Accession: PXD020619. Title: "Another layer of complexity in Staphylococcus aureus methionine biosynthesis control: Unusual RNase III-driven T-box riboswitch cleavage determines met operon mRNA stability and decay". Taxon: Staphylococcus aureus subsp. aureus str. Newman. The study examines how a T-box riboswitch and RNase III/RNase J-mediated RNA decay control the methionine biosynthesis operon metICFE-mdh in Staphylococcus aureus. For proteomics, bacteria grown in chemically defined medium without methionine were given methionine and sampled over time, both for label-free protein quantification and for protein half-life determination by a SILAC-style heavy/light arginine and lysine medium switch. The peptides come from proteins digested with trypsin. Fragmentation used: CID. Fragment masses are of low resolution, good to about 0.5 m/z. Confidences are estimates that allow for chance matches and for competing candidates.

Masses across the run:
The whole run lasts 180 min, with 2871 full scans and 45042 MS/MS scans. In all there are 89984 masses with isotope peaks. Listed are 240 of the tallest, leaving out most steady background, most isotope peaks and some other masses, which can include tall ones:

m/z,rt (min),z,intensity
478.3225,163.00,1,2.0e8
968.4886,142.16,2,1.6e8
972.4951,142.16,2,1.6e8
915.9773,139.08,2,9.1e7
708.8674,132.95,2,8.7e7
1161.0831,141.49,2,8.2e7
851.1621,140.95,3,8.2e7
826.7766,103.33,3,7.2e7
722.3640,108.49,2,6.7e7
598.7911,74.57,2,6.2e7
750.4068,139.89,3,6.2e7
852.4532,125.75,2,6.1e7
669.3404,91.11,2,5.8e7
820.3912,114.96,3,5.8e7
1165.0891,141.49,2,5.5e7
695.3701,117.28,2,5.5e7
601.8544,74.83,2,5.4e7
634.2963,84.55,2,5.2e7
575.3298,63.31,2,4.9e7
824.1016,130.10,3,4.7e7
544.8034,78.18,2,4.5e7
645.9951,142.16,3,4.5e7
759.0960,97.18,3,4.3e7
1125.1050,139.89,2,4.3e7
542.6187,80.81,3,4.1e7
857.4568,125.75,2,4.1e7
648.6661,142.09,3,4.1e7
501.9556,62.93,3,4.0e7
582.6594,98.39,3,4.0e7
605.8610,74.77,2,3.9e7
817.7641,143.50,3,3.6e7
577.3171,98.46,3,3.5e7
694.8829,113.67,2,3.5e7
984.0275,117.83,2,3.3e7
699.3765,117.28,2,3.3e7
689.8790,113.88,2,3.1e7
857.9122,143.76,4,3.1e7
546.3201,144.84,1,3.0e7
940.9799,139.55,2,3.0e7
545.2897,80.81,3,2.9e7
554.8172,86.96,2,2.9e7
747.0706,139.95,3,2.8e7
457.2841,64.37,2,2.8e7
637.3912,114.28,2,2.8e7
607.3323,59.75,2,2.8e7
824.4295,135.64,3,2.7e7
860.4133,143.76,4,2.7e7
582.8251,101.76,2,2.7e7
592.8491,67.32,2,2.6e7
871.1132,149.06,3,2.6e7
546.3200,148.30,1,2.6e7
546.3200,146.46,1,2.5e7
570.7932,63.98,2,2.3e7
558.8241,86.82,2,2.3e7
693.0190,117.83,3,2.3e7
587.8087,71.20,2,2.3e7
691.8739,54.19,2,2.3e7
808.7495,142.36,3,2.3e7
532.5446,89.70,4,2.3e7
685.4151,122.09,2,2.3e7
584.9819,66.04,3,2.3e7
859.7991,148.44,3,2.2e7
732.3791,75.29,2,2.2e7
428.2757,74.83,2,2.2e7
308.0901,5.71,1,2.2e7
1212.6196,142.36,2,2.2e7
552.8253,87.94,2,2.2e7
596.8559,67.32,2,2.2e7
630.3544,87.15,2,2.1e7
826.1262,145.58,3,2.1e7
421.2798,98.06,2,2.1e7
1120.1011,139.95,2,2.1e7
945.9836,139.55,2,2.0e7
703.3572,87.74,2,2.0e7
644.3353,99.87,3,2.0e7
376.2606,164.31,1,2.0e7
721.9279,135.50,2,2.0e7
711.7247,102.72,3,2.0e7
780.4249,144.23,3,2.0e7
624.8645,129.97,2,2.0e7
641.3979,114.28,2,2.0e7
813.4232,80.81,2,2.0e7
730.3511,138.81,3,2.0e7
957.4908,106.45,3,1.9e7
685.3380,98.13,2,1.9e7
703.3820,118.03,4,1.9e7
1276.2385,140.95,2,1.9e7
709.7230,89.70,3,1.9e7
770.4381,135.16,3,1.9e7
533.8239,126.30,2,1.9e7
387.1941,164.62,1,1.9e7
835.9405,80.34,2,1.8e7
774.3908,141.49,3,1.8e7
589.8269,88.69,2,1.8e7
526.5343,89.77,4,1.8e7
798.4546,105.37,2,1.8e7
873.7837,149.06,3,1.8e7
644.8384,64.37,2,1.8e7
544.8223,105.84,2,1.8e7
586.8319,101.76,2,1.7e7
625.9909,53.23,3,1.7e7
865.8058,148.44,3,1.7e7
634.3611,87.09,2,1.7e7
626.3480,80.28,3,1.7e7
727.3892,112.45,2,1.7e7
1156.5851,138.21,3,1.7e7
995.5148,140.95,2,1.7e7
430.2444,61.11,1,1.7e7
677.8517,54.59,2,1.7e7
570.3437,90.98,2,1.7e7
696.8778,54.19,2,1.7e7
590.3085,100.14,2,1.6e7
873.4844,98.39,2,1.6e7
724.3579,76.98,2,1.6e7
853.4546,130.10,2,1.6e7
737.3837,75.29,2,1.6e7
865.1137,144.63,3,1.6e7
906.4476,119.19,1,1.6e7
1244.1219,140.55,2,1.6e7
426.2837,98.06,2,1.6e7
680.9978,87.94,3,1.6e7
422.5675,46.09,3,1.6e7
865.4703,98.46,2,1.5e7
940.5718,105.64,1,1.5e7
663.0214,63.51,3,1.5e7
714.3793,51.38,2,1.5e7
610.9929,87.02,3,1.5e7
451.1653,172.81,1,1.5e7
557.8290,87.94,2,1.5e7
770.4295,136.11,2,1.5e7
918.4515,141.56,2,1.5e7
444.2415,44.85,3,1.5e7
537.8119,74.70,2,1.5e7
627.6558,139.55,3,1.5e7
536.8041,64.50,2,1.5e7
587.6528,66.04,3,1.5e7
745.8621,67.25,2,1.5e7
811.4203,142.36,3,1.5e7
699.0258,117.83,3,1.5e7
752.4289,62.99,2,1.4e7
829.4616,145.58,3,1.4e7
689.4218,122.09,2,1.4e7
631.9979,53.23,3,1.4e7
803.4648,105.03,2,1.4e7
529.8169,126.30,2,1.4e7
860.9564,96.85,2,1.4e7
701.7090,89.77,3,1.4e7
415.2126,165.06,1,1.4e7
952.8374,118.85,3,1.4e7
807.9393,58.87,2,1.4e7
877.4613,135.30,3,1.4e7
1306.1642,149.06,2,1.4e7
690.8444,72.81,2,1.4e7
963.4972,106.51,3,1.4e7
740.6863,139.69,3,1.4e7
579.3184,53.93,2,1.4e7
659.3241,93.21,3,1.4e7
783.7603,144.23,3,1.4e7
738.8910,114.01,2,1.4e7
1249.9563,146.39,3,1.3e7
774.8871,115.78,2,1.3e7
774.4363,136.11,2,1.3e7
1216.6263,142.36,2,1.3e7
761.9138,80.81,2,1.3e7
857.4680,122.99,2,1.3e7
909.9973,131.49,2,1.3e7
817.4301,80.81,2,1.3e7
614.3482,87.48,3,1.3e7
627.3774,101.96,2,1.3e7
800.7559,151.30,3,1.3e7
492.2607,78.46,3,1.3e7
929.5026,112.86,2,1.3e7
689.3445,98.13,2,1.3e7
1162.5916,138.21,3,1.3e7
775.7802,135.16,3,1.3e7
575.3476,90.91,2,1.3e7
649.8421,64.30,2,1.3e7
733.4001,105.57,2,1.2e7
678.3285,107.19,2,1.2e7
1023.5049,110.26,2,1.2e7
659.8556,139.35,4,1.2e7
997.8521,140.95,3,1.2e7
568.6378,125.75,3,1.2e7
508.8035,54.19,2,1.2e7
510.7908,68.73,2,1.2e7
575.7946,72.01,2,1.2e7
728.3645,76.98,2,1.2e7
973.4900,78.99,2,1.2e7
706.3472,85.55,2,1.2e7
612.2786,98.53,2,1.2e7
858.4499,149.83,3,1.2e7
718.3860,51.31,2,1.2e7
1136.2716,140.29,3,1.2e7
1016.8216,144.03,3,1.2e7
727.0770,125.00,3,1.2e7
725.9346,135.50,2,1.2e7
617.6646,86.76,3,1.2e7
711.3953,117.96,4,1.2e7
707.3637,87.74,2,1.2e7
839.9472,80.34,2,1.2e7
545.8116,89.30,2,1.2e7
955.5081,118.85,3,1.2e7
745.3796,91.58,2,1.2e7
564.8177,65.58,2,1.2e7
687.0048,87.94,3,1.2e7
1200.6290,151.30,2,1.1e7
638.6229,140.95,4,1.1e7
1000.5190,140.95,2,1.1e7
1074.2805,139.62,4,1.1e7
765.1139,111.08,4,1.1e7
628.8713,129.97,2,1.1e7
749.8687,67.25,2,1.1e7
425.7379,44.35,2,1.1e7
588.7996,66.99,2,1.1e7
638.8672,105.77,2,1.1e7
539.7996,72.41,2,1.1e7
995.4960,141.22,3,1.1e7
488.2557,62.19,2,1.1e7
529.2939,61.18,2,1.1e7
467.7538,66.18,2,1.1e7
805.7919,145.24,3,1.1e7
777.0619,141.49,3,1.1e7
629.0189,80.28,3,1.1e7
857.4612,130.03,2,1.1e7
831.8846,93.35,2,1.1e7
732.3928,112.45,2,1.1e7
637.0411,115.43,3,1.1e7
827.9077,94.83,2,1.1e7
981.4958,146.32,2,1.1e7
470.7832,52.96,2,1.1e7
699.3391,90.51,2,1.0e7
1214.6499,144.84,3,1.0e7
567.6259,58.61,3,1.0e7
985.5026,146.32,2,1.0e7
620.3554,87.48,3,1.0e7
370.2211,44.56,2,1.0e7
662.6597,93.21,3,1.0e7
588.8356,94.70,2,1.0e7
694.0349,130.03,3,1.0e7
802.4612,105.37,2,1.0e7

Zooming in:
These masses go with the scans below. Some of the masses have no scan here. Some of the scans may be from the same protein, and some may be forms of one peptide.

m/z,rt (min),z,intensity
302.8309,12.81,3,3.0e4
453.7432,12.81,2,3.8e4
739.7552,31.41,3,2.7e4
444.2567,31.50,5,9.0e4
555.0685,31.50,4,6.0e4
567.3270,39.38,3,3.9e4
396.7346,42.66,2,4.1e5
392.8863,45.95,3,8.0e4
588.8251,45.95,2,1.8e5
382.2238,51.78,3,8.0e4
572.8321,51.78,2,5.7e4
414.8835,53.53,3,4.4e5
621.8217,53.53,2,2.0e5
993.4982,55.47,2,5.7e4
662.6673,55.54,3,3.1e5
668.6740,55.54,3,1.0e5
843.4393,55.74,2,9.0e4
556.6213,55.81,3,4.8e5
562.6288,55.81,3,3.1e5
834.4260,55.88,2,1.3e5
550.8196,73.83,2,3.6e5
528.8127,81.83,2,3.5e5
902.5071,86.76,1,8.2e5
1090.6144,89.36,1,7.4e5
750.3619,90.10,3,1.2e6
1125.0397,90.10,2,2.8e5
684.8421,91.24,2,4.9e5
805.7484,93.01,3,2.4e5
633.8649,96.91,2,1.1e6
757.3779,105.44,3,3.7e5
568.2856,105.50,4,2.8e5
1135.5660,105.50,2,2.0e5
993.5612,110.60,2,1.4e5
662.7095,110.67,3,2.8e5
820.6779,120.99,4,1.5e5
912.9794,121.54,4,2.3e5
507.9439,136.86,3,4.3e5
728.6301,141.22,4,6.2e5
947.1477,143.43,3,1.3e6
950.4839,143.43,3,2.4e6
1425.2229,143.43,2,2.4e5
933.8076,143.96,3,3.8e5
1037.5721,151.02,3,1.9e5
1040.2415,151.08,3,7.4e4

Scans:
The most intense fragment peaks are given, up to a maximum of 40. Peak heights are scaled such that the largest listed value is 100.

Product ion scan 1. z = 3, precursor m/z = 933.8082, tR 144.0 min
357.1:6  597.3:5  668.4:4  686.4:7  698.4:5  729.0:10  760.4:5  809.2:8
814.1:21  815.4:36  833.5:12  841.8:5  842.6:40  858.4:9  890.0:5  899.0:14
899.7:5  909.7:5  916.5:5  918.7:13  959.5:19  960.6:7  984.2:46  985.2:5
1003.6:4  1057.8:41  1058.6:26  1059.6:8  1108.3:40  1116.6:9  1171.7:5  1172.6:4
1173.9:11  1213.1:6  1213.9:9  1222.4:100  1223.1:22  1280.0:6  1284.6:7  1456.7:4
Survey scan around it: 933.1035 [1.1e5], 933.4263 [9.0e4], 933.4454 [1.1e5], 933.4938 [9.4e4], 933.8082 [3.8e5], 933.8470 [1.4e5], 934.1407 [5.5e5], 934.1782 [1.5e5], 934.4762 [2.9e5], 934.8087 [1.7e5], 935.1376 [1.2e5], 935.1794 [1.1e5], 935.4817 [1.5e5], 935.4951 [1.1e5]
Top hit: LGADPMTFLGLGGIGDLIVTC(cam)TSTHSR(+10), 0.99
Protein: Glycerol-3-phosphate dehydrogenase [NAD(P)+] (gpsA, A6QH23)
Identified fragments: 357.1 -> b4, 597.3 -> y5, 668.4 -> b7-H2O, 686.4 -> b7, 698.4 -> y6, 729.0 -> y13++, 809.2 -> y23-H2O+++, 814.1 -> y15++, 833.5 -> b8, 842.6 -> y16++, 858.4 -> y7, 890.0 -> y17-H2O++, 899.0 -> y17++, 918.7 -> y18-H2O++, 959.5 -> y8, 960.6 -> y8 iso1, 984.2 -> y19++, 1003.6 -> b10, 1057.8 -> y20++, 1108.3 -> y21++, 1116.6 -> b11, 1171.7 -> y10, 1172.6 -> y10 iso1, 1173.9 -> y22++, 1213.1 -> y23-H2O++, 1222.4 -> y23++, 1280.0 -> y24++, 1284.6 -> y11, 1456.7 -> y13

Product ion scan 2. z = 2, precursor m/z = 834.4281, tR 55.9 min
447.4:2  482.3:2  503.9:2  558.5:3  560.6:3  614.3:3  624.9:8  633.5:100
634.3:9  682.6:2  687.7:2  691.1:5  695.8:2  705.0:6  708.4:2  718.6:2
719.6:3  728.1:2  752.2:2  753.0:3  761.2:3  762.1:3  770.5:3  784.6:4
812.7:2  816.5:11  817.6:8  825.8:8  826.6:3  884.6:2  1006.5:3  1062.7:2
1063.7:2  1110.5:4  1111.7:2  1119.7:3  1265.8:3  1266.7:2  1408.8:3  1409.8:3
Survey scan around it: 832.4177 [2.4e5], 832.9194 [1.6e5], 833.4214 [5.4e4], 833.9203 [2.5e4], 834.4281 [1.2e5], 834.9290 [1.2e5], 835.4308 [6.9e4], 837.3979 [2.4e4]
Top hit: WTDPNNRPEQGLLK, 0.99
Protein: 3-isopropylmalate dehydrogenase (leuB, P65100)
Identified fragments: 482.3 -> b4-H2O, 558.5 -> y5, 614.3 -> b5, 633.5 -> y11++, 691.1 -> y12++, 784.6 -> y7, 825.8 -> parent-H2O++, 884.6 -> b7, 1110.5 -> b9, 1111.7 -> b9 iso1, 1265.8 -> y11, 1266.7 -> y11 iso1, 1408.8 -> b12, 1409.8 -> b12 iso1

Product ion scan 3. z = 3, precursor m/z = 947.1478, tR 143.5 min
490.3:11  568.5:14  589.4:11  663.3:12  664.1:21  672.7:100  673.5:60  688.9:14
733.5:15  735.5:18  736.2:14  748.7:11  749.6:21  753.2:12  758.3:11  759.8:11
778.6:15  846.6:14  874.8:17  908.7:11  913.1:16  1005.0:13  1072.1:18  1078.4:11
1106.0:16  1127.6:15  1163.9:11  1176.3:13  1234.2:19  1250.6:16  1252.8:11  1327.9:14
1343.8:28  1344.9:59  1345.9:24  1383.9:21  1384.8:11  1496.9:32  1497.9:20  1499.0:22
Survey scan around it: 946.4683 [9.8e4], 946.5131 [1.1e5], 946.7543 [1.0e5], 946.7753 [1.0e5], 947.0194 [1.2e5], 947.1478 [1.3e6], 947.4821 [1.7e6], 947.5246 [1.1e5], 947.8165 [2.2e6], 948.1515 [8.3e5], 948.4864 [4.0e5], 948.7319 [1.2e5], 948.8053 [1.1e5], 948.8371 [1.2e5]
Top hit: ALQAWDIDHLYGIPGDSIDAVVDSLR, 0.99
Protein: Pyruvate oxidase (poxB, A0A0H3KIX5)
Identified fragments: 490.3 -> y4, 589.4 -> y5, 664.1 -> b11++ or y13-NH3++, 672.7 -> y13++, 759.8 -> y7, 874.8 -> y8 or b16-H2O++, 1078.4 -> y20++, 1163.9 -> b10, 1343.8 -> y13, 1383.9 -> b12, 1496.9 -> b13, 1497.9 -> b13 iso1

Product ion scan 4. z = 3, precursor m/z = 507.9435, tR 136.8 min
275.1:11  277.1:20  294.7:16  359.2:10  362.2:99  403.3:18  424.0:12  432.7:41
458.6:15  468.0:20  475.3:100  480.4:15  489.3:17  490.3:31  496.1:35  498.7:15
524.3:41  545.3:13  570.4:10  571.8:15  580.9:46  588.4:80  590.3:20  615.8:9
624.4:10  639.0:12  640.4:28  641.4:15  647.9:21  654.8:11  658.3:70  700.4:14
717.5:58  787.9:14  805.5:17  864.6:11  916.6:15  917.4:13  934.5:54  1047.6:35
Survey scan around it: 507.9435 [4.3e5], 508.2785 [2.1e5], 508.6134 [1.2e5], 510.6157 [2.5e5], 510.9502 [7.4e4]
Top hit: LNTTDIFEILSQK, 0.99
Protein: 3-isopropylmalate dehydrogenase (leuB, P65100)
Identified fragments: 275.1 -> y2, 294.7 -> y5++, 359.2 -> y6++, 362.2 -> y3, 403.3 -> b7++, 424.0 -> y7-H2O++, 432.7 -> y7++, 468.0 -> b8++, 475.3 -> y4, 480.4 -> y8-H2O++, 489.3 -> y8++, 524.3 -> b9++, 545.3 -> b5, 570.4 -> y5-H2O, 571.8 -> b10-H2O++, 580.9 -> b10++, 588.4 -> y5, 624.4 -> b11++, 639.0 -> y11-H2O++, 647.9 -> y11++, 658.3 -> b6, 700.4 -> y6-NH3, 717.5 -> y6, 805.5 -> b7, 864.6 -> y7, 934.5 -> b8, 1047.6 -> b9

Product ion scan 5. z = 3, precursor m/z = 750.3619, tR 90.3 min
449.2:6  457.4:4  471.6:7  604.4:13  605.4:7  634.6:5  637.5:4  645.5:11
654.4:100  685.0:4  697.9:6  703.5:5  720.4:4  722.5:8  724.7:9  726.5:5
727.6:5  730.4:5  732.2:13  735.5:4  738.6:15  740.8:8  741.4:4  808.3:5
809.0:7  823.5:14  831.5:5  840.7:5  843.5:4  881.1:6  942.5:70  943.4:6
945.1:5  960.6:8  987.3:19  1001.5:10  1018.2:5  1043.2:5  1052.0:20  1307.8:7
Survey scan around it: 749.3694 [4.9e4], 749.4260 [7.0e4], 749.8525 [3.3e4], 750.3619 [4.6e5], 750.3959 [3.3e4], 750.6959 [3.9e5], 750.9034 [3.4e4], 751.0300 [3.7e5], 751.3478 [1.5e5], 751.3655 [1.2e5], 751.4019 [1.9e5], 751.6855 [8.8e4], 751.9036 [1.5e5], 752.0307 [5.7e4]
Top hit: DIHYQEGVPSYEQVDQLTK, 0.99
Protein: Staphopain B (sspB, Q99V46)
Identified fragments: 604.4 -> y5, 605.4 -> y5 iso1, 645.5 -> b11++ or y11-H2O++, 654.4 -> y11++, 703.5 -> y6, 732.2 -> y13++, 823.5 -> b14++, 831.5 -> y7, 843.5 -> b7, 881.1 -> b15++, 942.5 -> b8 or y16++, 945.1 -> b16++, 960.6 -> y8, 1001.5 -> b17++, 1043.2 -> b18-H2O++, 1052.0 -> b18++, 1307.8 -> y11

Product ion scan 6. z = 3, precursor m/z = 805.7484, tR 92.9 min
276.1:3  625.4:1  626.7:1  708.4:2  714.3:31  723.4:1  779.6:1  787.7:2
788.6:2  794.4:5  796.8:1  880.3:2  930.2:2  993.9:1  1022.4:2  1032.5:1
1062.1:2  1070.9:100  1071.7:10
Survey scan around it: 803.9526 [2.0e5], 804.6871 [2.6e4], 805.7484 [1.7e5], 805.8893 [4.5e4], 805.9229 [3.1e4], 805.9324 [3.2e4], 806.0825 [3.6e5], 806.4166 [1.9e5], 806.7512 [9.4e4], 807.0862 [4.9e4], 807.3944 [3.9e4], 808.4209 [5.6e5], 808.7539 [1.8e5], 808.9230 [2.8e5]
Top hit: FQPGQVLTVVHNNNDLEYTVK, 0.90
Protein: Ribosome maturation factor RimM (rimM, A6QGD9)
Identified fragments: 276.1 -> b2, 714.3 -> y19+++, 1070.9 -> y19++

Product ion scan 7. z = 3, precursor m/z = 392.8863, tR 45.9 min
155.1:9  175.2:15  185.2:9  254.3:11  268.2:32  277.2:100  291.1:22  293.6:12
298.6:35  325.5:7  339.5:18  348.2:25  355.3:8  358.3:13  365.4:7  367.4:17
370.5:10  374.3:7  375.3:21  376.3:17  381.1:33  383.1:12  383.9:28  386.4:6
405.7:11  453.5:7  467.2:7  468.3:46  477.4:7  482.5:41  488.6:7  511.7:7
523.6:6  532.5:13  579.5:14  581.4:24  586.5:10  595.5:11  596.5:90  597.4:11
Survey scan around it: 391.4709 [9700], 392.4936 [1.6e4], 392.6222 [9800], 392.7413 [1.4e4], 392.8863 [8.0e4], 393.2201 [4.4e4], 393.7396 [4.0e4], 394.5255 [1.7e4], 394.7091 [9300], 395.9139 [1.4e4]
Top hit: SK(+8)DEINDLVK(+8), 0.99
Protein: Pyrroline-5-carboxylate reductase (proC, Q99TZ0)
Identified fragments: 155.1 -> y1, 254.3 -> y2, 291.1 -> b5++, 298.6 -> y5++, 348.2 -> b6++, 355.3 -> y6++, 367.4 -> y3, 405.7 -> b7++, 468.3 -> b4, 477.4 -> y8++, 482.5 -> y4, 511.7 -> b9++, 581.4 -> b5, 596.5 -> y5, 597.4 -> y5 iso1

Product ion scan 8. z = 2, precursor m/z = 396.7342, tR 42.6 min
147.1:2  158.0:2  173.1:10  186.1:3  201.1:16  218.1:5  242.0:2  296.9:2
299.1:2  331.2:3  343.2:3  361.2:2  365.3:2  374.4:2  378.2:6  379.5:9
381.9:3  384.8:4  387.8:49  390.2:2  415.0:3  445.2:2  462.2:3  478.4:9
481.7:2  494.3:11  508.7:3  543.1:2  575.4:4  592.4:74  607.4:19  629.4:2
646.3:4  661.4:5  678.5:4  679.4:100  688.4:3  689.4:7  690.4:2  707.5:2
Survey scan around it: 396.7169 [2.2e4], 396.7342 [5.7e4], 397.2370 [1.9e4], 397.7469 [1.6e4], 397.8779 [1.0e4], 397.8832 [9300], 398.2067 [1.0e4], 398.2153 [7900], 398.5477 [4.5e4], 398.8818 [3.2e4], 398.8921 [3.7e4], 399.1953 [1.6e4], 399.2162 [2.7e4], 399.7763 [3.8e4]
Top hit: ISNFIAK, 0.99
Protein: Staphopain B (sspB, Q99V46)
Identified fragments: 147.1 -> y1, 173.1 -> a2, 201.1 -> b2, 218.1 -> y2, 331.2 -> y3, 387.8 -> parent-H2O++, 445.2 -> b4-NH3, 462.2 -> b4, 478.4 -> y4, 592.4 -> y5, 629.4 -> b6-NH3, 646.3 -> b6, 661.4 -> y6-H2O, 679.4 -> y6

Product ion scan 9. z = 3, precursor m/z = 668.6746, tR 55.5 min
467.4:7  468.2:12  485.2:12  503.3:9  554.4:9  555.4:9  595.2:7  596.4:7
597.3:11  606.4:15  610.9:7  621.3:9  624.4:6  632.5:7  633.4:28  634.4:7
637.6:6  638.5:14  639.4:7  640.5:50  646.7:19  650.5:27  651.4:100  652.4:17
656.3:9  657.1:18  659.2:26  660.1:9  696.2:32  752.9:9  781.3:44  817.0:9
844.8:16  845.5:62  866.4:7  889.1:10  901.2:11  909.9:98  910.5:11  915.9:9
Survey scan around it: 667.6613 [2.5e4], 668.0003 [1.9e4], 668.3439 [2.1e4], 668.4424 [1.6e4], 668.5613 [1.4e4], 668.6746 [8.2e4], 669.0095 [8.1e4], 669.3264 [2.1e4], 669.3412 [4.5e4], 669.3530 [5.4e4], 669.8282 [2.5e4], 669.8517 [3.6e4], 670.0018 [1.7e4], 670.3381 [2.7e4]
Top hit: GQEGAGIVVSDQNELK(+8)GER(+10), 0.99
Protein: Amidophosphoribosyltransferase (purF, P65831)
Identified fragments: 595.2 -> b7-H2O, 597.3 -> y10++, 646.7 -> y11++, 696.2 -> y12++, 752.9 -> y13++, 781.3 -> y14++, 817.0 -> y15++, 845.5 -> y16++, 909.9 -> y17++

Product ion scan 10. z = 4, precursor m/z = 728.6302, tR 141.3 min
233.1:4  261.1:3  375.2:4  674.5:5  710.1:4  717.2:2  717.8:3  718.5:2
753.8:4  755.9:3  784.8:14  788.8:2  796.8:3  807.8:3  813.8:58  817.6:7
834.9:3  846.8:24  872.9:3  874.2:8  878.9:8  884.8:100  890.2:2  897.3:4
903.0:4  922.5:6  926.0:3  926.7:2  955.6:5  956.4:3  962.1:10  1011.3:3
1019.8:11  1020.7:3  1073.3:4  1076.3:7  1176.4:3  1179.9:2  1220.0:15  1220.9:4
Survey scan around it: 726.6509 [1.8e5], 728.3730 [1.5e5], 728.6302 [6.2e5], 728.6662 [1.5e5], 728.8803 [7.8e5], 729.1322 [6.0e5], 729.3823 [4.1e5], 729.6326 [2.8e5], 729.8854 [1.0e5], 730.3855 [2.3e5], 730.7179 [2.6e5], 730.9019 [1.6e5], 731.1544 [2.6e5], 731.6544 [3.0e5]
Top hit: FLNVSSLIQYIQSAYHEPLREEFK, 0.99
Protein: Iron-sulfur cluster repair protein ScdA (scdA, A6QDN3)
Identified fragments: 233.1 -> a2, 261.1 -> b2, 375.2 -> b3, 710.1 -> y11++, 717.8 -> y17+++, 784.8 -> y19+++, 813.8 -> y20+++, 817.6 -> y13++, 846.8 -> y21+++, 874.2 -> y14++, 878.9 -> y22-NH3+++ or y22-H2O+++, 884.8 -> y22+++, 955.6 -> y15++, 1019.8 -> y16++, 1076.3 -> y17++, 1176.4 -> y19++, 1220.0 -> y20++

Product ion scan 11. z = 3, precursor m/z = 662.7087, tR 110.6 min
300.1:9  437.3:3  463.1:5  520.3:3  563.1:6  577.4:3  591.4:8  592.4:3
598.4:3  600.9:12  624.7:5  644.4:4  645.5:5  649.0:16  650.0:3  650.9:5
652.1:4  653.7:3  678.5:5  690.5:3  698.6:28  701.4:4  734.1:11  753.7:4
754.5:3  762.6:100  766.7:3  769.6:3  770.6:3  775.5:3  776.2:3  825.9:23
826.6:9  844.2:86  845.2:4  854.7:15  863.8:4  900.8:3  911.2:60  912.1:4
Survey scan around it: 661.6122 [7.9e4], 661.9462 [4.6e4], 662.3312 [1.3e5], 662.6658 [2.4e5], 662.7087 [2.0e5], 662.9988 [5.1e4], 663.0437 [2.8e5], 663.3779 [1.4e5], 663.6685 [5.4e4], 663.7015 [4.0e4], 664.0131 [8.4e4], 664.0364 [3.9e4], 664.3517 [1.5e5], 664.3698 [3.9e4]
Top hit: DALYGAVDPNAIR(+10)PLVVGK(+8), 0.90
Protein: Amidophosphoribosyltransferase (purF, P65831)
Identified fragments: 300.1 -> b3, 463.1 -> b4, 520.3 -> b5, 591.4 -> y11++ or b6, 600.9 -> b12++ or y17+++, 649.0 -> y12++, 698.6 -> y13++, 734.1 -> y14++, 762.6 -> y15++, 844.2 -> y16++

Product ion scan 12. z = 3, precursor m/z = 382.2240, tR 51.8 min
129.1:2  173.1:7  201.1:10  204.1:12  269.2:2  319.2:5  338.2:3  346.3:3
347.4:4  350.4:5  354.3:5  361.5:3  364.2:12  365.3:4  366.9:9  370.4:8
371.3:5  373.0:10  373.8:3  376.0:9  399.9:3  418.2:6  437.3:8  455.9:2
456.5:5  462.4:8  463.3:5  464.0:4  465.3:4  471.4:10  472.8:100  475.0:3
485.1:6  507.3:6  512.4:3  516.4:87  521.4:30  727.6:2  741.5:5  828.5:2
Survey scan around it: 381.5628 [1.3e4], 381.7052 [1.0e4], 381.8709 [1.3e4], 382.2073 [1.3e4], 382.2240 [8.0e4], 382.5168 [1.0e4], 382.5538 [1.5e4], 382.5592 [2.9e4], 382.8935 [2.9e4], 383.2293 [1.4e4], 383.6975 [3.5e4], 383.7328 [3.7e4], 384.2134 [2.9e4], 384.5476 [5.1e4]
Top hit: LSAVKDIVDGK, 0.99
Protein: Amidophosphoribosyltransferase (purF, P65831)
Identified fragments: 129.1 -> y1-H2O, 173.1 -> a2, 201.1 -> b2, 204.1 -> y2, 319.2 -> y3, 364.2 -> b7++, 418.2 -> y4, 437.3 -> y8++, 471.4 -> b9++, 472.8 -> y9++, 516.4 -> y10++, 727.6 -> b7

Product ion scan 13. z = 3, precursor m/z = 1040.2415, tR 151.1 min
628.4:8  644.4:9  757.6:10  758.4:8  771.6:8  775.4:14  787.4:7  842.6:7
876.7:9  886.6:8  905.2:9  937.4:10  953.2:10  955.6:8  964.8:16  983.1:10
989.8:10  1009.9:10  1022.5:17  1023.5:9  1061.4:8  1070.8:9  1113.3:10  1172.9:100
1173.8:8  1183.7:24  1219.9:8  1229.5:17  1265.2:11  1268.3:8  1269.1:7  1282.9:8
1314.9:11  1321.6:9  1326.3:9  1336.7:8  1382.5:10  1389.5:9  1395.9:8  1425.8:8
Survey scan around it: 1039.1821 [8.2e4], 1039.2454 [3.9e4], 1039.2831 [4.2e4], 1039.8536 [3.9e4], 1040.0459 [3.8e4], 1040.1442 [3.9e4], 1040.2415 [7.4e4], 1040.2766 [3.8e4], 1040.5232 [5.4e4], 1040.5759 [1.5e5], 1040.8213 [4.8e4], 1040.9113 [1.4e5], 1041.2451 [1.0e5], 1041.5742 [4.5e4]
Top hit: TYNIVALPGDGIGPEILNGSLSLLEIISNK(+8), 0.60 / something unlisted, 0.40
Protein: 3-isopropylmalate dehydrogenase (leuB, P65100), if the peptide is right
Identified fragments: 644.4 -> b6-H2O, 757.6 -> b7-H2O, 775.4 -> b7, 937.4 -> y8, 953.2 -> y18++, 1009.9 -> y19++, 1172.9 -> y23++, 1229.5 -> y24++, 1382.5 -> b27++, 1395.9 -> y13, 1425.8 -> b28++

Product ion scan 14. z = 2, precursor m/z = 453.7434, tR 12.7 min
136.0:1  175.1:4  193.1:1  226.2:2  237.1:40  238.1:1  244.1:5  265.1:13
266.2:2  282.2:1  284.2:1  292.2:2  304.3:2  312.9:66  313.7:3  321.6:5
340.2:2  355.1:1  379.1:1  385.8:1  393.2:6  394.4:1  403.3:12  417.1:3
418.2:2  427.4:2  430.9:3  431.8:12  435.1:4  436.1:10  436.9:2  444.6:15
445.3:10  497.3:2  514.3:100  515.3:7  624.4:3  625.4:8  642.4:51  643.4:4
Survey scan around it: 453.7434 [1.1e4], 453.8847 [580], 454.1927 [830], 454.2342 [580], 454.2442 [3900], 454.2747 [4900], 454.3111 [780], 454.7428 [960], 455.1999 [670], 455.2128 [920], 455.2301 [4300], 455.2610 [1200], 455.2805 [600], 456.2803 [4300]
Top hit: TYQPNKR, 0.98
Protein: Large ribosomal subunit protein bL34 (rpmH, A6QKK4)
Identified fragments: 175.1 -> y1, 237.1 -> a2, 265.1 -> b2, 393.2 -> b3, 403.3 -> y6++, 417.1 -> y3, 444.6 -> parent-H2O++, 497.3 -> y4-NH3, 514.3 -> y4, 515.3 -> y4 iso1, 624.4 -> y5-H2O, 625.4 -> y5-NH3, 642.4 -> y5, 643.4 -> y5 iso1

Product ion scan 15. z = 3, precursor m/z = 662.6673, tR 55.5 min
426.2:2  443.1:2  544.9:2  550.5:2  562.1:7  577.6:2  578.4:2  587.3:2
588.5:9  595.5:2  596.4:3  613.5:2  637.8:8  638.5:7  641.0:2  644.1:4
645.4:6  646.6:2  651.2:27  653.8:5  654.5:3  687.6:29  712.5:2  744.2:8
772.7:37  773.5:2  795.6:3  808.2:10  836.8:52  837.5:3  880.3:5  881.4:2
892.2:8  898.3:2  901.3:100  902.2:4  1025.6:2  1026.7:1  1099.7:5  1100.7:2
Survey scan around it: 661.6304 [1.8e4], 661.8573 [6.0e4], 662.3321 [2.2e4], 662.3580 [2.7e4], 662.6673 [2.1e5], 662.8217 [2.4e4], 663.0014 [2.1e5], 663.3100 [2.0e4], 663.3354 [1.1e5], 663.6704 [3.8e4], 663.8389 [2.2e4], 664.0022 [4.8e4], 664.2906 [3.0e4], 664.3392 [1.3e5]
Compared with scan 9, this peptide measures about 18.02 Da lighter. Shifted by that mass, divided by the ion's charge: scan 9's y10++ to 588.5, y11++ to 637.8, y12++ to 687.6, y13++ to 744.2, y14++ to 772.7.
Top hit: GQEGAGIVVSDQNELKGER, 0.99
Protein: Amidophosphoribosyltransferase (purF, P65831)
Identified fragments: 443.1 -> b5, 544.9 -> y9++, 588.5 -> y10++, 637.8 -> y11++, 687.6 -> y12++, 712.5 -> b8, 744.2 -> y13++, 772.7 -> y14++, 808.2 -> y15++, 836.8 -> y16++, 901.3 -> y17++

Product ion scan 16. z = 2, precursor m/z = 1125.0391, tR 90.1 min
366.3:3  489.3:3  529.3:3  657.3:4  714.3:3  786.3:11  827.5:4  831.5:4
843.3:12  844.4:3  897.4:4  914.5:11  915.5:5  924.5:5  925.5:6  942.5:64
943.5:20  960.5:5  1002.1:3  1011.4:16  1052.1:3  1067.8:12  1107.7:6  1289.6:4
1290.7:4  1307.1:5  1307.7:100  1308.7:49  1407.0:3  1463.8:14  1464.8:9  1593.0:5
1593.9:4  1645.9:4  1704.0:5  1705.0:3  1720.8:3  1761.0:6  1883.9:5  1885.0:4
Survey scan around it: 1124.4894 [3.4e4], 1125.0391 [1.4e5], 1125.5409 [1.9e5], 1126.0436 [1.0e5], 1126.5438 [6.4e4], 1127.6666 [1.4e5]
Same neutral mass as scan 5, in a different charge state and at about the same time. The peaks in common include that scan's b7, b18++, y7, y8 and y11.
Top hit: DIHYQEGVPSYEQVDQLTK, 0.99
Protein: Staphopain B (sspB, Q99V46)
Identified fragments: 366.3 -> b3, 489.3 -> y4, 529.3 -> b4, 657.3 -> b5, 786.3 -> b6, 831.5 -> y7, 843.3 -> b7, 844.4 -> b7 iso1, 914.5 -> a8, 924.5 -> b8-H2O, 925.5 -> b8-NH3, 942.5 -> b8, 960.5 -> y8, 1011.4 -> y17++, 1052.1 -> b18++, 1067.8 -> y18++, 1307.7 -> y11, 1308.7 -> y11 iso1, 1463.8 -> y13, 1464.8 -> y13 iso1, 1645.9 -> b14, 1720.8 -> y15, 1761.0 -> b15, 1883.9 -> y16, 1885.0 -> y16 iso1

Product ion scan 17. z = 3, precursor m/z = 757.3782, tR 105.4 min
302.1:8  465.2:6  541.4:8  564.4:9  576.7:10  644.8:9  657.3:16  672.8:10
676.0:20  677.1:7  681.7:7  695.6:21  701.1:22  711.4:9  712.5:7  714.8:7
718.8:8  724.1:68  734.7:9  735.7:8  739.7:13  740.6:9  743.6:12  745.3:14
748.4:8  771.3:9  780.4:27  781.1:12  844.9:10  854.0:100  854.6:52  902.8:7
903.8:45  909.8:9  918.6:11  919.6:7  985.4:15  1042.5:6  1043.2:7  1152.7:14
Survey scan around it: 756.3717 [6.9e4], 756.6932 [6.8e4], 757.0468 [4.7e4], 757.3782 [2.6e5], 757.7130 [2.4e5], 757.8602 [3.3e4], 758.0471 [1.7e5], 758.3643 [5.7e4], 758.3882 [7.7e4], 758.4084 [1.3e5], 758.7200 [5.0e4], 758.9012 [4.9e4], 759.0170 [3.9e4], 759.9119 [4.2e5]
Top hit: DADYVFLGTK(+8)PHDFDALATR(+10), 0.99
Protein: Pyrroline-5-carboxylate reductase (proC, Q99TZ0)
Identified fragments: 302.1 -> b3, 465.2 -> b4, 541.4 -> y5, 564.4 -> b5, 576.7 -> y10++, 644.8 -> y11++, 657.3 -> y17+++, 695.6 -> y12++ or y18+++, 711.4 -> b6, 724.1 -> y13++, 734.7 -> b13++, 780.4 -> y14++, 854.0 -> y15++, 903.8 -> y16++, 918.6 -> y8, 919.6 -> y8 iso1, 985.4 -> y17++, 1042.5 -> y18++, 1152.7 -> y10

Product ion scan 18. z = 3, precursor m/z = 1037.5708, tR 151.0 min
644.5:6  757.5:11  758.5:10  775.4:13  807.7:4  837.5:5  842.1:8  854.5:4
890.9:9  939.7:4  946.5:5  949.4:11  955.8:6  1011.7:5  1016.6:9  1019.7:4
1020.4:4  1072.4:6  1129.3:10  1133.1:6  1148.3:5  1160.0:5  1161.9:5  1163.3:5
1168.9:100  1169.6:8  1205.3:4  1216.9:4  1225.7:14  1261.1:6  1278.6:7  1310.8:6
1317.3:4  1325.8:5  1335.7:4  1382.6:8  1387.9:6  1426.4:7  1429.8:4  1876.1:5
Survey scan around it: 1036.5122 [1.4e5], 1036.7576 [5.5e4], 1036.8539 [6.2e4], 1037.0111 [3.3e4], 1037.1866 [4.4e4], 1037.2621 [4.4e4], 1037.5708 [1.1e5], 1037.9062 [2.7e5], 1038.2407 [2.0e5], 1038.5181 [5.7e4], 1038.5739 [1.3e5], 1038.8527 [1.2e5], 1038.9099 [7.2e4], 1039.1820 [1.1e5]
Top hit: TYNIVALPGDGIGPEILNGSLSLLEIISNK, 0.90
Protein: 3-isopropylmalate dehydrogenase (leuB, P65100)
Identified fragments: 757.5 -> b7-H2O, 775.4 -> b7, 807.7 -> y15++, 854.5 -> b8-H2O, 949.4 -> y18++, 1016.6 -> y9, 1148.3 -> b23++, 1168.9 -> y23++, 1225.7 -> y24++, 1325.8 -> b26++, 1382.6 -> b27++, 1387.9 -> y13

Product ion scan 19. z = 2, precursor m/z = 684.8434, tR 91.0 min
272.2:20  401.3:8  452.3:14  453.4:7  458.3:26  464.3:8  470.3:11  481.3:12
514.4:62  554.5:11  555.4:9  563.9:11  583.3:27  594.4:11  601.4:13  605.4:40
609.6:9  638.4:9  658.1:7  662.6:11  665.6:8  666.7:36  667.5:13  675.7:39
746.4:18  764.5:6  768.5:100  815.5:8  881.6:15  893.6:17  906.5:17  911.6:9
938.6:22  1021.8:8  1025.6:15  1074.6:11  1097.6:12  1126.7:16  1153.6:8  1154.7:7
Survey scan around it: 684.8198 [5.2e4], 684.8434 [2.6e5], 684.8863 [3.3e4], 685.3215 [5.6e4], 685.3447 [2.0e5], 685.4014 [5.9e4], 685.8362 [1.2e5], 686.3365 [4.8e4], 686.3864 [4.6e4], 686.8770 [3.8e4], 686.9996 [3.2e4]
Top hit: ELTSGIYFGEPR, 0.99
Protein: 3-isopropylmalate dehydrogenase (leuB, P65100)
Identified fragments: 272.2 -> y2, 401.3 -> y3, 458.3 -> y4, 470.3 -> b5-H2O, 563.9 -> y10++, 583.3 -> b6-H2O, 601.4 -> b6, 605.4 -> y5, 675.7 -> parent-H2O++, 746.4 -> b7-H2O, 764.5 -> b7, 768.5 -> y6, 881.6 -> y7, 893.6 -> b8-H2O, 911.6 -> b8, 938.6 -> y8, 1025.6 -> y9, 1097.6 -> b10, 1126.7 -> y10

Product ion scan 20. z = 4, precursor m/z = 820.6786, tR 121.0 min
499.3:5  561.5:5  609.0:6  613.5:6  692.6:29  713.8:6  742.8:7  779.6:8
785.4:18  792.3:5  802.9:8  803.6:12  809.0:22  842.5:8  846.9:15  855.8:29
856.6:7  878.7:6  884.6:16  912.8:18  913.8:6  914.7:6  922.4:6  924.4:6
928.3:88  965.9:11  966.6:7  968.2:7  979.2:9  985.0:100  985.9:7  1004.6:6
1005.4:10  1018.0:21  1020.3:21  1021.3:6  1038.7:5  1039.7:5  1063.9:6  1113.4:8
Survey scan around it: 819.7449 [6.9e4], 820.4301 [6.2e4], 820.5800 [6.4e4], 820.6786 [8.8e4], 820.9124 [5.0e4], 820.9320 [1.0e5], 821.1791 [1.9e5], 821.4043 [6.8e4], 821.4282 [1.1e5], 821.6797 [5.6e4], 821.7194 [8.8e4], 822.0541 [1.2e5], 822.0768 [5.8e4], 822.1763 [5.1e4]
Top hit: DNVGIMILAQSVSQNPNDPHLGHALAVVGNAK, 0.99
Protein: Staphopain B (sspB, Q99V46)
Identified fragments: 499.3 -> b5, 692.6 -> y14++, 785.4 -> y23+++, 809.0 -> y24+++, 842.5 -> y9, 855.8 -> y17++, 884.6 -> y26+++, 912.8 -> y18++, 928.3 -> y27+++, 965.9 -> y28+++, 985.0 -> y29+++, 1018.0 -> y30+++, 1020.3 -> y20++, 1113.4 -> y22++

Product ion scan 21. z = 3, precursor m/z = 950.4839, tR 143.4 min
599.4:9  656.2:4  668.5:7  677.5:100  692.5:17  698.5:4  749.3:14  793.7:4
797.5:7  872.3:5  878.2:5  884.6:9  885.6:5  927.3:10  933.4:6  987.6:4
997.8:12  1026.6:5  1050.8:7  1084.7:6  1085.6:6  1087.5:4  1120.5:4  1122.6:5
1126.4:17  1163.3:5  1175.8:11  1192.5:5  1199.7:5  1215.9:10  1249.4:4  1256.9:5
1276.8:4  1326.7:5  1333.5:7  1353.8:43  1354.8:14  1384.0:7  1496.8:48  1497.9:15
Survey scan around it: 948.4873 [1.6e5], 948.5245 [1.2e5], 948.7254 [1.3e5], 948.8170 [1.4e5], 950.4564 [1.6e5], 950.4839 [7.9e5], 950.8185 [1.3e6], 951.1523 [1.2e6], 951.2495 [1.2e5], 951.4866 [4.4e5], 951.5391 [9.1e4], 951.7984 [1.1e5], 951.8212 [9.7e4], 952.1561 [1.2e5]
Against scan 3, the neutral mass is about 10.01 Da heavier. The peaks in common include that scan's b13. Shifted by that mass, divided by the ion's charge: scan 3's y5 to 599.4, y13 to 1353.8, y13++ to 677.5.
Top hit: ALQAWDIDHLYGIPGDSIDAVVDSLR(+10), 0.99
Protein: Pyruvate oxidase (poxB, A0A0H3KIX5)
Identified fragments: 599.4 -> y5, 677.5 -> y13++, 692.5 -> b12++, 698.5 -> y6, 749.3 -> b13++, 797.5 -> b14++, 884.6 -> y8, 927.3 -> b17++, 997.8 -> y9, 1026.6 -> y19++, 1050.8 -> b9, 1084.7 -> y10, 1126.4 -> b21++, 1175.8 -> b22++, 1199.7 -> y11, 1256.9 -> y12, 1276.8 -> b24++, 1326.7 -> b11, 1353.8 -> y13, 1354.8 -> y13 iso1, 1496.8 -> b13, 1497.9 -> b13 iso1

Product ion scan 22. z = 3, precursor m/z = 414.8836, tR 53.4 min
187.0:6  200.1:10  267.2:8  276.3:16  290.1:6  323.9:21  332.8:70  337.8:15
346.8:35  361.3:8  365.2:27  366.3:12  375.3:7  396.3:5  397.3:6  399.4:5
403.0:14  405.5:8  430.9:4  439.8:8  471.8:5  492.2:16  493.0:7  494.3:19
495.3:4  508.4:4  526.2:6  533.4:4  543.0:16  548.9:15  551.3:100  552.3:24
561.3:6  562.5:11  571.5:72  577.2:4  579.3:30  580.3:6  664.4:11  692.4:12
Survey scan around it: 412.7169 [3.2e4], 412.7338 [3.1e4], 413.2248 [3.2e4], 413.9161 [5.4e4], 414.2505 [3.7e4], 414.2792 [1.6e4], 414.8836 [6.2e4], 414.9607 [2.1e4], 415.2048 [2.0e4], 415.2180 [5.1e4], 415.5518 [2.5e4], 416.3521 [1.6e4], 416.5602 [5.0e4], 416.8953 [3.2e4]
Top hit: TGKYELGEAFK, 0.99
Protein: Staphopain B (sspB, Q99V46)
Identified fragments: 267.2 -> y5-H2O++, 276.3 -> y5++ or y2-H2O, 290.1 -> b5++, 323.9 -> y6-H2O++, 332.8 -> y6++, 337.8 -> b6-H2O++, 346.8 -> b6++, 365.2 -> y3, 375.3 -> b7++, 397.3 -> y7++, 439.8 -> b8++, 494.3 -> y4, 495.3 -> y4 iso1, 543.0 -> y9++, 548.9 -> b10++, 551.3 -> y5, 552.3 -> y5 iso1, 561.3 -> b5-H2O, 562.5 -> y10-H2O++, 571.5 -> y10++, 579.3 -> b5, 580.3 -> b5 iso1, 664.4 -> y6, 692.4 -> b6

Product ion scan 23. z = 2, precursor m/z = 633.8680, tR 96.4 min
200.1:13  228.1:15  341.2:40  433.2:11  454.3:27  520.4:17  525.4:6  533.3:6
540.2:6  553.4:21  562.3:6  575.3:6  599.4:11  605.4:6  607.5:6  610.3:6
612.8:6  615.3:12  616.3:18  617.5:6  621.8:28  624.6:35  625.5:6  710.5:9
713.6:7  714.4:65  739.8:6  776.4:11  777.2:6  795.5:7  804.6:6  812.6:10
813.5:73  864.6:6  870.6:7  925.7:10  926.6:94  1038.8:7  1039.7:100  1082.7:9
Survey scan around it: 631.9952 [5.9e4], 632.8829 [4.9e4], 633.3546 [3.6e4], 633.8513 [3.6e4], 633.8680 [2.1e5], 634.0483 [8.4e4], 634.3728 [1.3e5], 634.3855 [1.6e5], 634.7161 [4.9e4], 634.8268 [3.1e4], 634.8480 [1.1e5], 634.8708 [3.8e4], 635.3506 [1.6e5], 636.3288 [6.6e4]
Top hit: NIILVDDSIVR(+10), 0.99
Protein: Amidophosphoribosyltransferase (purF, P65831)
Identified fragments: 200.1 -> a2, 228.1 -> b2, 341.2 -> b3, 454.3 -> b4, 520.4 -> y9++, 525.4 -> a5, 553.4 -> b5, 599.4 -> y5, 624.6 -> parent-H2O++, 714.4 -> y6, 795.5 -> y7-H2O, 813.5 -> y7, 870.6 -> b8, 926.6 -> y8, 1039.7 -> y9, 1082.7 -> b10

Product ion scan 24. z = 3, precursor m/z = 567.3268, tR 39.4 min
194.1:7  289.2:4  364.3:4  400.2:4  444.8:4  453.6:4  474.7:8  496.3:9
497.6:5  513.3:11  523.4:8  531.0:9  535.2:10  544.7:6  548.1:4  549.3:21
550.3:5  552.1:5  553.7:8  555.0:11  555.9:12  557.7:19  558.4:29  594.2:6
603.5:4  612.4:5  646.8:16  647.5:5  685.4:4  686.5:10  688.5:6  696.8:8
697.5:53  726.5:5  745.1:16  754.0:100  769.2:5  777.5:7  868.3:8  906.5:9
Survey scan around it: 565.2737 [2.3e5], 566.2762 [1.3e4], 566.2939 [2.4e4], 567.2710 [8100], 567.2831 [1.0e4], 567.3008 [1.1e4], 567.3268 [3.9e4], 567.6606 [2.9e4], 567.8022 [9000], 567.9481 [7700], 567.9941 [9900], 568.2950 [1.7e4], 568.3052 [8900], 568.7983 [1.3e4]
Top hit: GK(+8)LTSVDK(+8)ENVLASSK(+8), 0.99
Protein: 3-isopropylmalate dehydrogenase (leuB, P65100)
Identified fragments: 194.1 -> b2, 289.2 -> b3-H2O, 400.2 -> y4, 496.3 -> y9++ or y5-NH3, 513.3 -> y5, 553.7 -> y10++, 603.5 -> y11++, 612.4 -> y6, 646.8 -> y12++, 686.5 -> b13++, 697.5 -> y13++, 726.5 -> y7, 745.1 -> y14-H2O++, 754.0 -> y14++

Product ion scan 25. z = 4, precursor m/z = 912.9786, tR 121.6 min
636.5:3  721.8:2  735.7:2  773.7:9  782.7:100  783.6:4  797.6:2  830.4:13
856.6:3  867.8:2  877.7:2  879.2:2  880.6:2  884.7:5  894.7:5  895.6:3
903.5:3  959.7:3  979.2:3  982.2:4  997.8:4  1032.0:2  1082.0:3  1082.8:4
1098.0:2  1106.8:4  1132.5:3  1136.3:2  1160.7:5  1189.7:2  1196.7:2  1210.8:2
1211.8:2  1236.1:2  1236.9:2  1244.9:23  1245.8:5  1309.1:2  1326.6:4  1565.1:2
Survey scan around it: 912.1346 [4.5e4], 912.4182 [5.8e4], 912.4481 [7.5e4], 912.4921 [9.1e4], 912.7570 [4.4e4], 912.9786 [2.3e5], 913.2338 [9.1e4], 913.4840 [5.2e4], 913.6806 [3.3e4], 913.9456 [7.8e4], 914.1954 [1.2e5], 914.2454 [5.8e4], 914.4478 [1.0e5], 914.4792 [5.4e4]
Top hit: KVVNEVSQLYPEVTVNHLLVDAC(cam)SMHLITNPK via the M+1 peak, 0.50 / KVVNEVSQLYPEVTVN(deam)HLLVDAC(cam)SMHLITNPK, 0.25 / KVVNEVSQLYPEVTVNHLLVDAC(cam)SMHLITN(deam)PK, 0.10 / something unlisted, 0.15
Protein: 3-isopropylmalate dehydrogenase (leuB, P65100), if the peptide is right
Identified fragments (top candidate): 636.5 -> y11++, 830.4 -> y22+++, 884.7 -> b8, 982.2 -> y17++, 997.8 -> b9, 1032.0 -> y18++, 1160.7 -> b10, 1244.9 -> y22++, 1326.6 -> y23++

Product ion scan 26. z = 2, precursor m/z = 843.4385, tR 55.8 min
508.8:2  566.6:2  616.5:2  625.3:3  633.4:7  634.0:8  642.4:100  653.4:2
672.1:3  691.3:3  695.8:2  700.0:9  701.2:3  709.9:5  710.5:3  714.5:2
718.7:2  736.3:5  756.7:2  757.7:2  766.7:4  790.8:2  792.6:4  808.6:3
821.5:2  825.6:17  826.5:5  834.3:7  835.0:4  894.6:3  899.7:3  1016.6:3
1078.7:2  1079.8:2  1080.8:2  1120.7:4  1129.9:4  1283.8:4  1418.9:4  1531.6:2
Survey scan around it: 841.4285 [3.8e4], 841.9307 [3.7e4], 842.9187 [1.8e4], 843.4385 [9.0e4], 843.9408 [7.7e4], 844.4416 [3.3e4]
Relative to scan 2, the neutral mass is about 18.02 Da heavier. Shifted by that mass, divided by the ion's charge: scan 2's y11 to 1283.8, y11++ to 642.4, y12++ to 700.0.
Top hit: WTDPNNR(+10)PEQGLLK(+8), 0.99
Protein: 3-isopropylmalate dehydrogenase (leuB, P65100)
Identified fragments: 566.6 -> y5, 642.4 -> y11++, 700.0 -> y12++, 792.6 -> y7, 894.6 -> b7, 1120.7 -> b9, 1283.8 -> y11, 1418.9 -> b12

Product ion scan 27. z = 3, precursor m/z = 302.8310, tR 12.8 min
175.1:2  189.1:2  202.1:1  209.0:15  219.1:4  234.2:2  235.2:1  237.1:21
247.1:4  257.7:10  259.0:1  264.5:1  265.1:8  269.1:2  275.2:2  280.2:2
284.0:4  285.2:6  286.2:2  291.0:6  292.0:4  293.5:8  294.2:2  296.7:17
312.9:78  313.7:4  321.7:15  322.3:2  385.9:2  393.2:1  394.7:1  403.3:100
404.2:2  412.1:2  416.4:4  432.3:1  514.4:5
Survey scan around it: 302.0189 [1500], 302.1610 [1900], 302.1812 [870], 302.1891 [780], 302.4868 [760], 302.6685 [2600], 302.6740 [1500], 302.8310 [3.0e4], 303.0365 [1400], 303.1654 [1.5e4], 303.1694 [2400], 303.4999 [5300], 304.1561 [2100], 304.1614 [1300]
Same neutral mass as scan 14, at another charge and at about the same time. The peaks in common include that scan's b2, y4 and y6++.
Top hit: TYQPNKR, 0.99
Protein: Large ribosomal subunit protein bL34 (rpmH, A6QKK4)
Identified fragments: 247.1 -> b2-H2O, 257.7 -> y4++, 265.1 -> b2, 285.2 -> y2-H2O, 293.5 -> b5-H2O++, 296.7 -> parent-H2O+++, 321.7 -> y5++, 403.3 -> y6++, 514.4 -> y4

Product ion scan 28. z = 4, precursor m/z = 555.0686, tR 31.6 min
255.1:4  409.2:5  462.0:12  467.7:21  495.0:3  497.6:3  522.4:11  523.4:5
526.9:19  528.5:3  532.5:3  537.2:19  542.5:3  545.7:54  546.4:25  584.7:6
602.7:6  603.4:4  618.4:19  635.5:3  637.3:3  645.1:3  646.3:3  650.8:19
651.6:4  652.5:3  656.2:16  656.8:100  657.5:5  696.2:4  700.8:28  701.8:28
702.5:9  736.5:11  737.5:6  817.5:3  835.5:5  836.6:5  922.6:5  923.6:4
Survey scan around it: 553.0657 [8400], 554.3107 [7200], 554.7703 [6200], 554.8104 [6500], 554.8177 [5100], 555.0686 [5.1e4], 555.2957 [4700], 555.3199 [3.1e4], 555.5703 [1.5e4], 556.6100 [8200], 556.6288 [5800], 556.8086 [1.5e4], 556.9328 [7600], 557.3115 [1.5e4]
Top hit: IK(+8)DTTNK(+8)PVDTSR(+10)PTVVSPK(+8), 0.99
Protein: Pyruvate oxidase (poxB, A0A0H3KIX5)
Identified fragments: 409.2 -> b7++, 467.7 -> y13+++, 537.2 -> y5, 545.7 -> y10++, 618.4 -> y17+++, 656.2 -> b18+++, 656.8 -> y18+++, 700.8 -> y13++, 702.5 -> y19+++, 817.5 -> b7

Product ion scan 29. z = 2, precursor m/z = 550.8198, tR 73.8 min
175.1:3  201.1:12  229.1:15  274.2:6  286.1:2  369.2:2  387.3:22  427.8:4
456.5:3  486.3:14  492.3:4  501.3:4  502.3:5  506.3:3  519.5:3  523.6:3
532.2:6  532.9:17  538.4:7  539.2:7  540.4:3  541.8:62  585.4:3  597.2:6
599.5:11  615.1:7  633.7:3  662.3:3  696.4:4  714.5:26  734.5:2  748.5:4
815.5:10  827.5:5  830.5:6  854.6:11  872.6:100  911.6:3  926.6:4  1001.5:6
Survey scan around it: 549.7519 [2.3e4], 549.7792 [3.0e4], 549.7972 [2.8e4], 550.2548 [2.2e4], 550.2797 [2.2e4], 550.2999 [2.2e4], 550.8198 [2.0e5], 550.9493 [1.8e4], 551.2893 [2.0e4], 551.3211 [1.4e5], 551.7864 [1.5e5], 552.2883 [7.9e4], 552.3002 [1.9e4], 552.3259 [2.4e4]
Top hit: VEGTDLVIVR, 0.99
Protein: 3-isopropylmalate dehydrogenase (leuB, P65100)
Identified fragments: 175.1 -> y1, 201.1 -> a2, 229.1 -> b2, 274.2 -> y2, 286.1 -> b3, 369.2 -> b4-H2O, 387.3 -> y3 or b4, 486.3 -> y4, 501.3 -> y9++, 502.3 -> b5, 541.8 -> parent-H2O++, 597.2 -> b6-H2O, 599.5 -> y5, 696.4 -> b7-H2O, 714.5 -> y6, 815.5 -> y7, 827.5 -> b8, 854.6 -> y8-H2O, 872.6 -> y8, 926.6 -> b9, 1001.5 -> y9

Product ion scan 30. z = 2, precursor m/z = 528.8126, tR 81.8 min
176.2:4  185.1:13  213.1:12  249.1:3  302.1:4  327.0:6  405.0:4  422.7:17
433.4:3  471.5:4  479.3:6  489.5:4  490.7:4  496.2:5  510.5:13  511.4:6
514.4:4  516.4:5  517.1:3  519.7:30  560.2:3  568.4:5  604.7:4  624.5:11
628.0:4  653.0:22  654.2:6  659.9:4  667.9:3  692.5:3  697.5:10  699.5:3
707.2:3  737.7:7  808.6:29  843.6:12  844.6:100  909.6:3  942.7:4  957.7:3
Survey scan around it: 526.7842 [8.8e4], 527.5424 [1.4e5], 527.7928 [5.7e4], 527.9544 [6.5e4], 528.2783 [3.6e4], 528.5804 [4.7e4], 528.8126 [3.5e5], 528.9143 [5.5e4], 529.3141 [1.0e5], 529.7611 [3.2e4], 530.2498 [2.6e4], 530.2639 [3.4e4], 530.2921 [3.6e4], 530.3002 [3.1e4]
Top hit: VLFENISVK(+8), 0.99
Protein: Glycerol-3-phosphate dehydrogenase [NAD(P)+] (gpsA, A6QH23)
Identified fragments: 185.1 -> a2, 213.1 -> b2, 422.7 -> y7++, 479.3 -> y8++, 489.5 -> b4, 519.7 -> parent-H2O++, 568.4 -> y5, 697.5 -> y6, 699.5 -> b6-NH3, 844.6 -> y7, 957.7 -> y8

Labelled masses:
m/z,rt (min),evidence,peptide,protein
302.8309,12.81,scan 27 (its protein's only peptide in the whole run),TYQPNKR,rpmH (rests on one peptide)
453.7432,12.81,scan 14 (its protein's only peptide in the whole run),TYQPNKR,rpmH (rests on one peptide)
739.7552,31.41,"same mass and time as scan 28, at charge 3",IK(+8)DTTNK(+8)PVDTSR(+10)PTVVSPK(+8),poxB
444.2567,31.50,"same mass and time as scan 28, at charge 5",IK(+8)DTTNK(+8)PVDTSR(+10)PTVVSPK(+8),poxB
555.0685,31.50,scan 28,IK(+8)DTTNK(+8)PVDTSR(+10)PTVVSPK(+8),poxB
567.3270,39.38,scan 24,GK(+8)LTSVDK(+8)ENVLASSK(+8),leuB
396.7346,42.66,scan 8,ISNFIAK,sspB
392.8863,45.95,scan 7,SK(+8)DEINDLVK(+8),proC
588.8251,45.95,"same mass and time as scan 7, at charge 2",SK(+8)DEINDLVK(+8),proC
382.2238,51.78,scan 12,LSAVKDIVDGK,purF
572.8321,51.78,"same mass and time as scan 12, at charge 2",LSAVKDIVDGK,purF
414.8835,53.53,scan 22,TGKYELGEAFK,sspB
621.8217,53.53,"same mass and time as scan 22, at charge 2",TGKYELGEAFK,sspB
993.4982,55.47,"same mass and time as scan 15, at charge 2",GQEGAGIVVSDQNELKGER,purF
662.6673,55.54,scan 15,GQEGAGIVVSDQNELKGER,purF
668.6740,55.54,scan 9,GQEGAGIVVSDQNELK(+8)GER(+10),purF
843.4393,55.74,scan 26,WTDPNNR(+10)PEQGLLK(+8),leuB
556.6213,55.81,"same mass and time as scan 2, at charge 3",WTDPNNRPEQGLLK,leuB
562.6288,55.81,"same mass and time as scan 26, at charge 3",WTDPNNR(+10)PEQGLLK(+8),leuB
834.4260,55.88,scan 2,WTDPNNRPEQGLLK,leuB
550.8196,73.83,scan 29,VEGTDLVIVR,leuB
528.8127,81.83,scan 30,VLFENISVK(+8),gpsA
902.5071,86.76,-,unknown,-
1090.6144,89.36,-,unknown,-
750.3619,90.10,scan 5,DIHYQEGVPSYEQVDQLTK,sspB
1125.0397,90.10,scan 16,DIHYQEGVPSYEQVDQLTK,sspB
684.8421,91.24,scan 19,ELTSGIYFGEPR,leuB
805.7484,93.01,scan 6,FQPGQVLTVVHNNNDLEYTVK,rimM
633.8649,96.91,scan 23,NIILVDDSIVR(+10),purF
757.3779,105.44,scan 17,DADYVFLGTK(+8)PHDFDALATR(+10),proC
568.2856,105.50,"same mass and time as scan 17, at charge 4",DADYVFLGTK(+8)PHDFDALATR(+10),proC
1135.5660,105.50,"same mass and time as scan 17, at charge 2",DADYVFLGTK(+8)PHDFDALATR(+10),proC
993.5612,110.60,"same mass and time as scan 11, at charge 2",DALYGAVDPNAIR(+10)PLVVGK(+8),purF
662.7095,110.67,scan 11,DALYGAVDPNAIR(+10)PLVVGK(+8),purF
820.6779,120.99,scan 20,DNVGIMILAQSVSQNPNDPHLGHALAVVGNAK,sspB
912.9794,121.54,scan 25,KVVNEVSQLYPEVTVNHLLVDAC(cam)SMHLITNPK via the M+1 peak (only a guess),"leuB, if the peptide is right"
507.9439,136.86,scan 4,LNTTDIFEILSQK,leuB
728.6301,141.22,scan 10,FLNVSSLIQYIQSAYHEPLREEFK,scdA
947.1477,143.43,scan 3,ALQAWDIDHLYGIPGDSIDAVVDSLR,poxB
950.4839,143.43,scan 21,ALQAWDIDHLYGIPGDSIDAVVDSLR(+10),poxB
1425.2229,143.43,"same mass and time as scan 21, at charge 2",ALQAWDIDHLYGIPGDSIDAVVDSLR(+10),poxB
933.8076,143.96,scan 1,LGADPMTFLGLGGIGDLIVTC(cam)TSTHSR(+10),gpsA
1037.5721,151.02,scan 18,TYNIVALPGDGIGPEILNGSLSLLEIISNK,leuB
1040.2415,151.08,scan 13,TYNIVALPGDGIGPEILNGSLSLLEIISNK(+8) (uncertain),"leuB, if the peptide is right"

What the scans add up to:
- Scans 1 and 30: 2 peptides of Glycerol-3-phosphate dehydrogenase [NAD(P)+] (gpsA, A6QH23). These scans cover residues 230-256 and 310-318 of its 332 residues.
- Scans 2, 4, 18, 19, 24, 26 and 29: 6 peptides of 3-isopropylmalate dehydrogenase (leuB, P65100). These scans cover residues 2-31, 79-92, 123-144, 178-193 and 333-345 of its 348 residues. Scans 13 and 25 may belong here too.
- Scans 3, 21 and 28: 2 peptides of Pyruvate oxidase (poxB, A0A0H3KIX5). These scans cover residues 13-38 and 170-189 of its 579 residues.
- Scans 5, 8, 16, 20 and 22: 4 peptides of Staphopain B (sspB, Q99V46). These scans cover residues 79-89, 138-144 and 299-349 of its 393 residues.
- Scans 7 and 17: 2 peptides of Pyrroline-5-carboxylate reductase (proC, Q99TZ0). These scans cover residues 62-81 and 142-151 of its 271 residues.
- Scans 9, 11, 12, 15 and 23: 4 peptides of Amidophosphoribosyltransferase (purF, P65831). These scans cover residues 37-55, 176-194 and 340-361 of its 494 residues.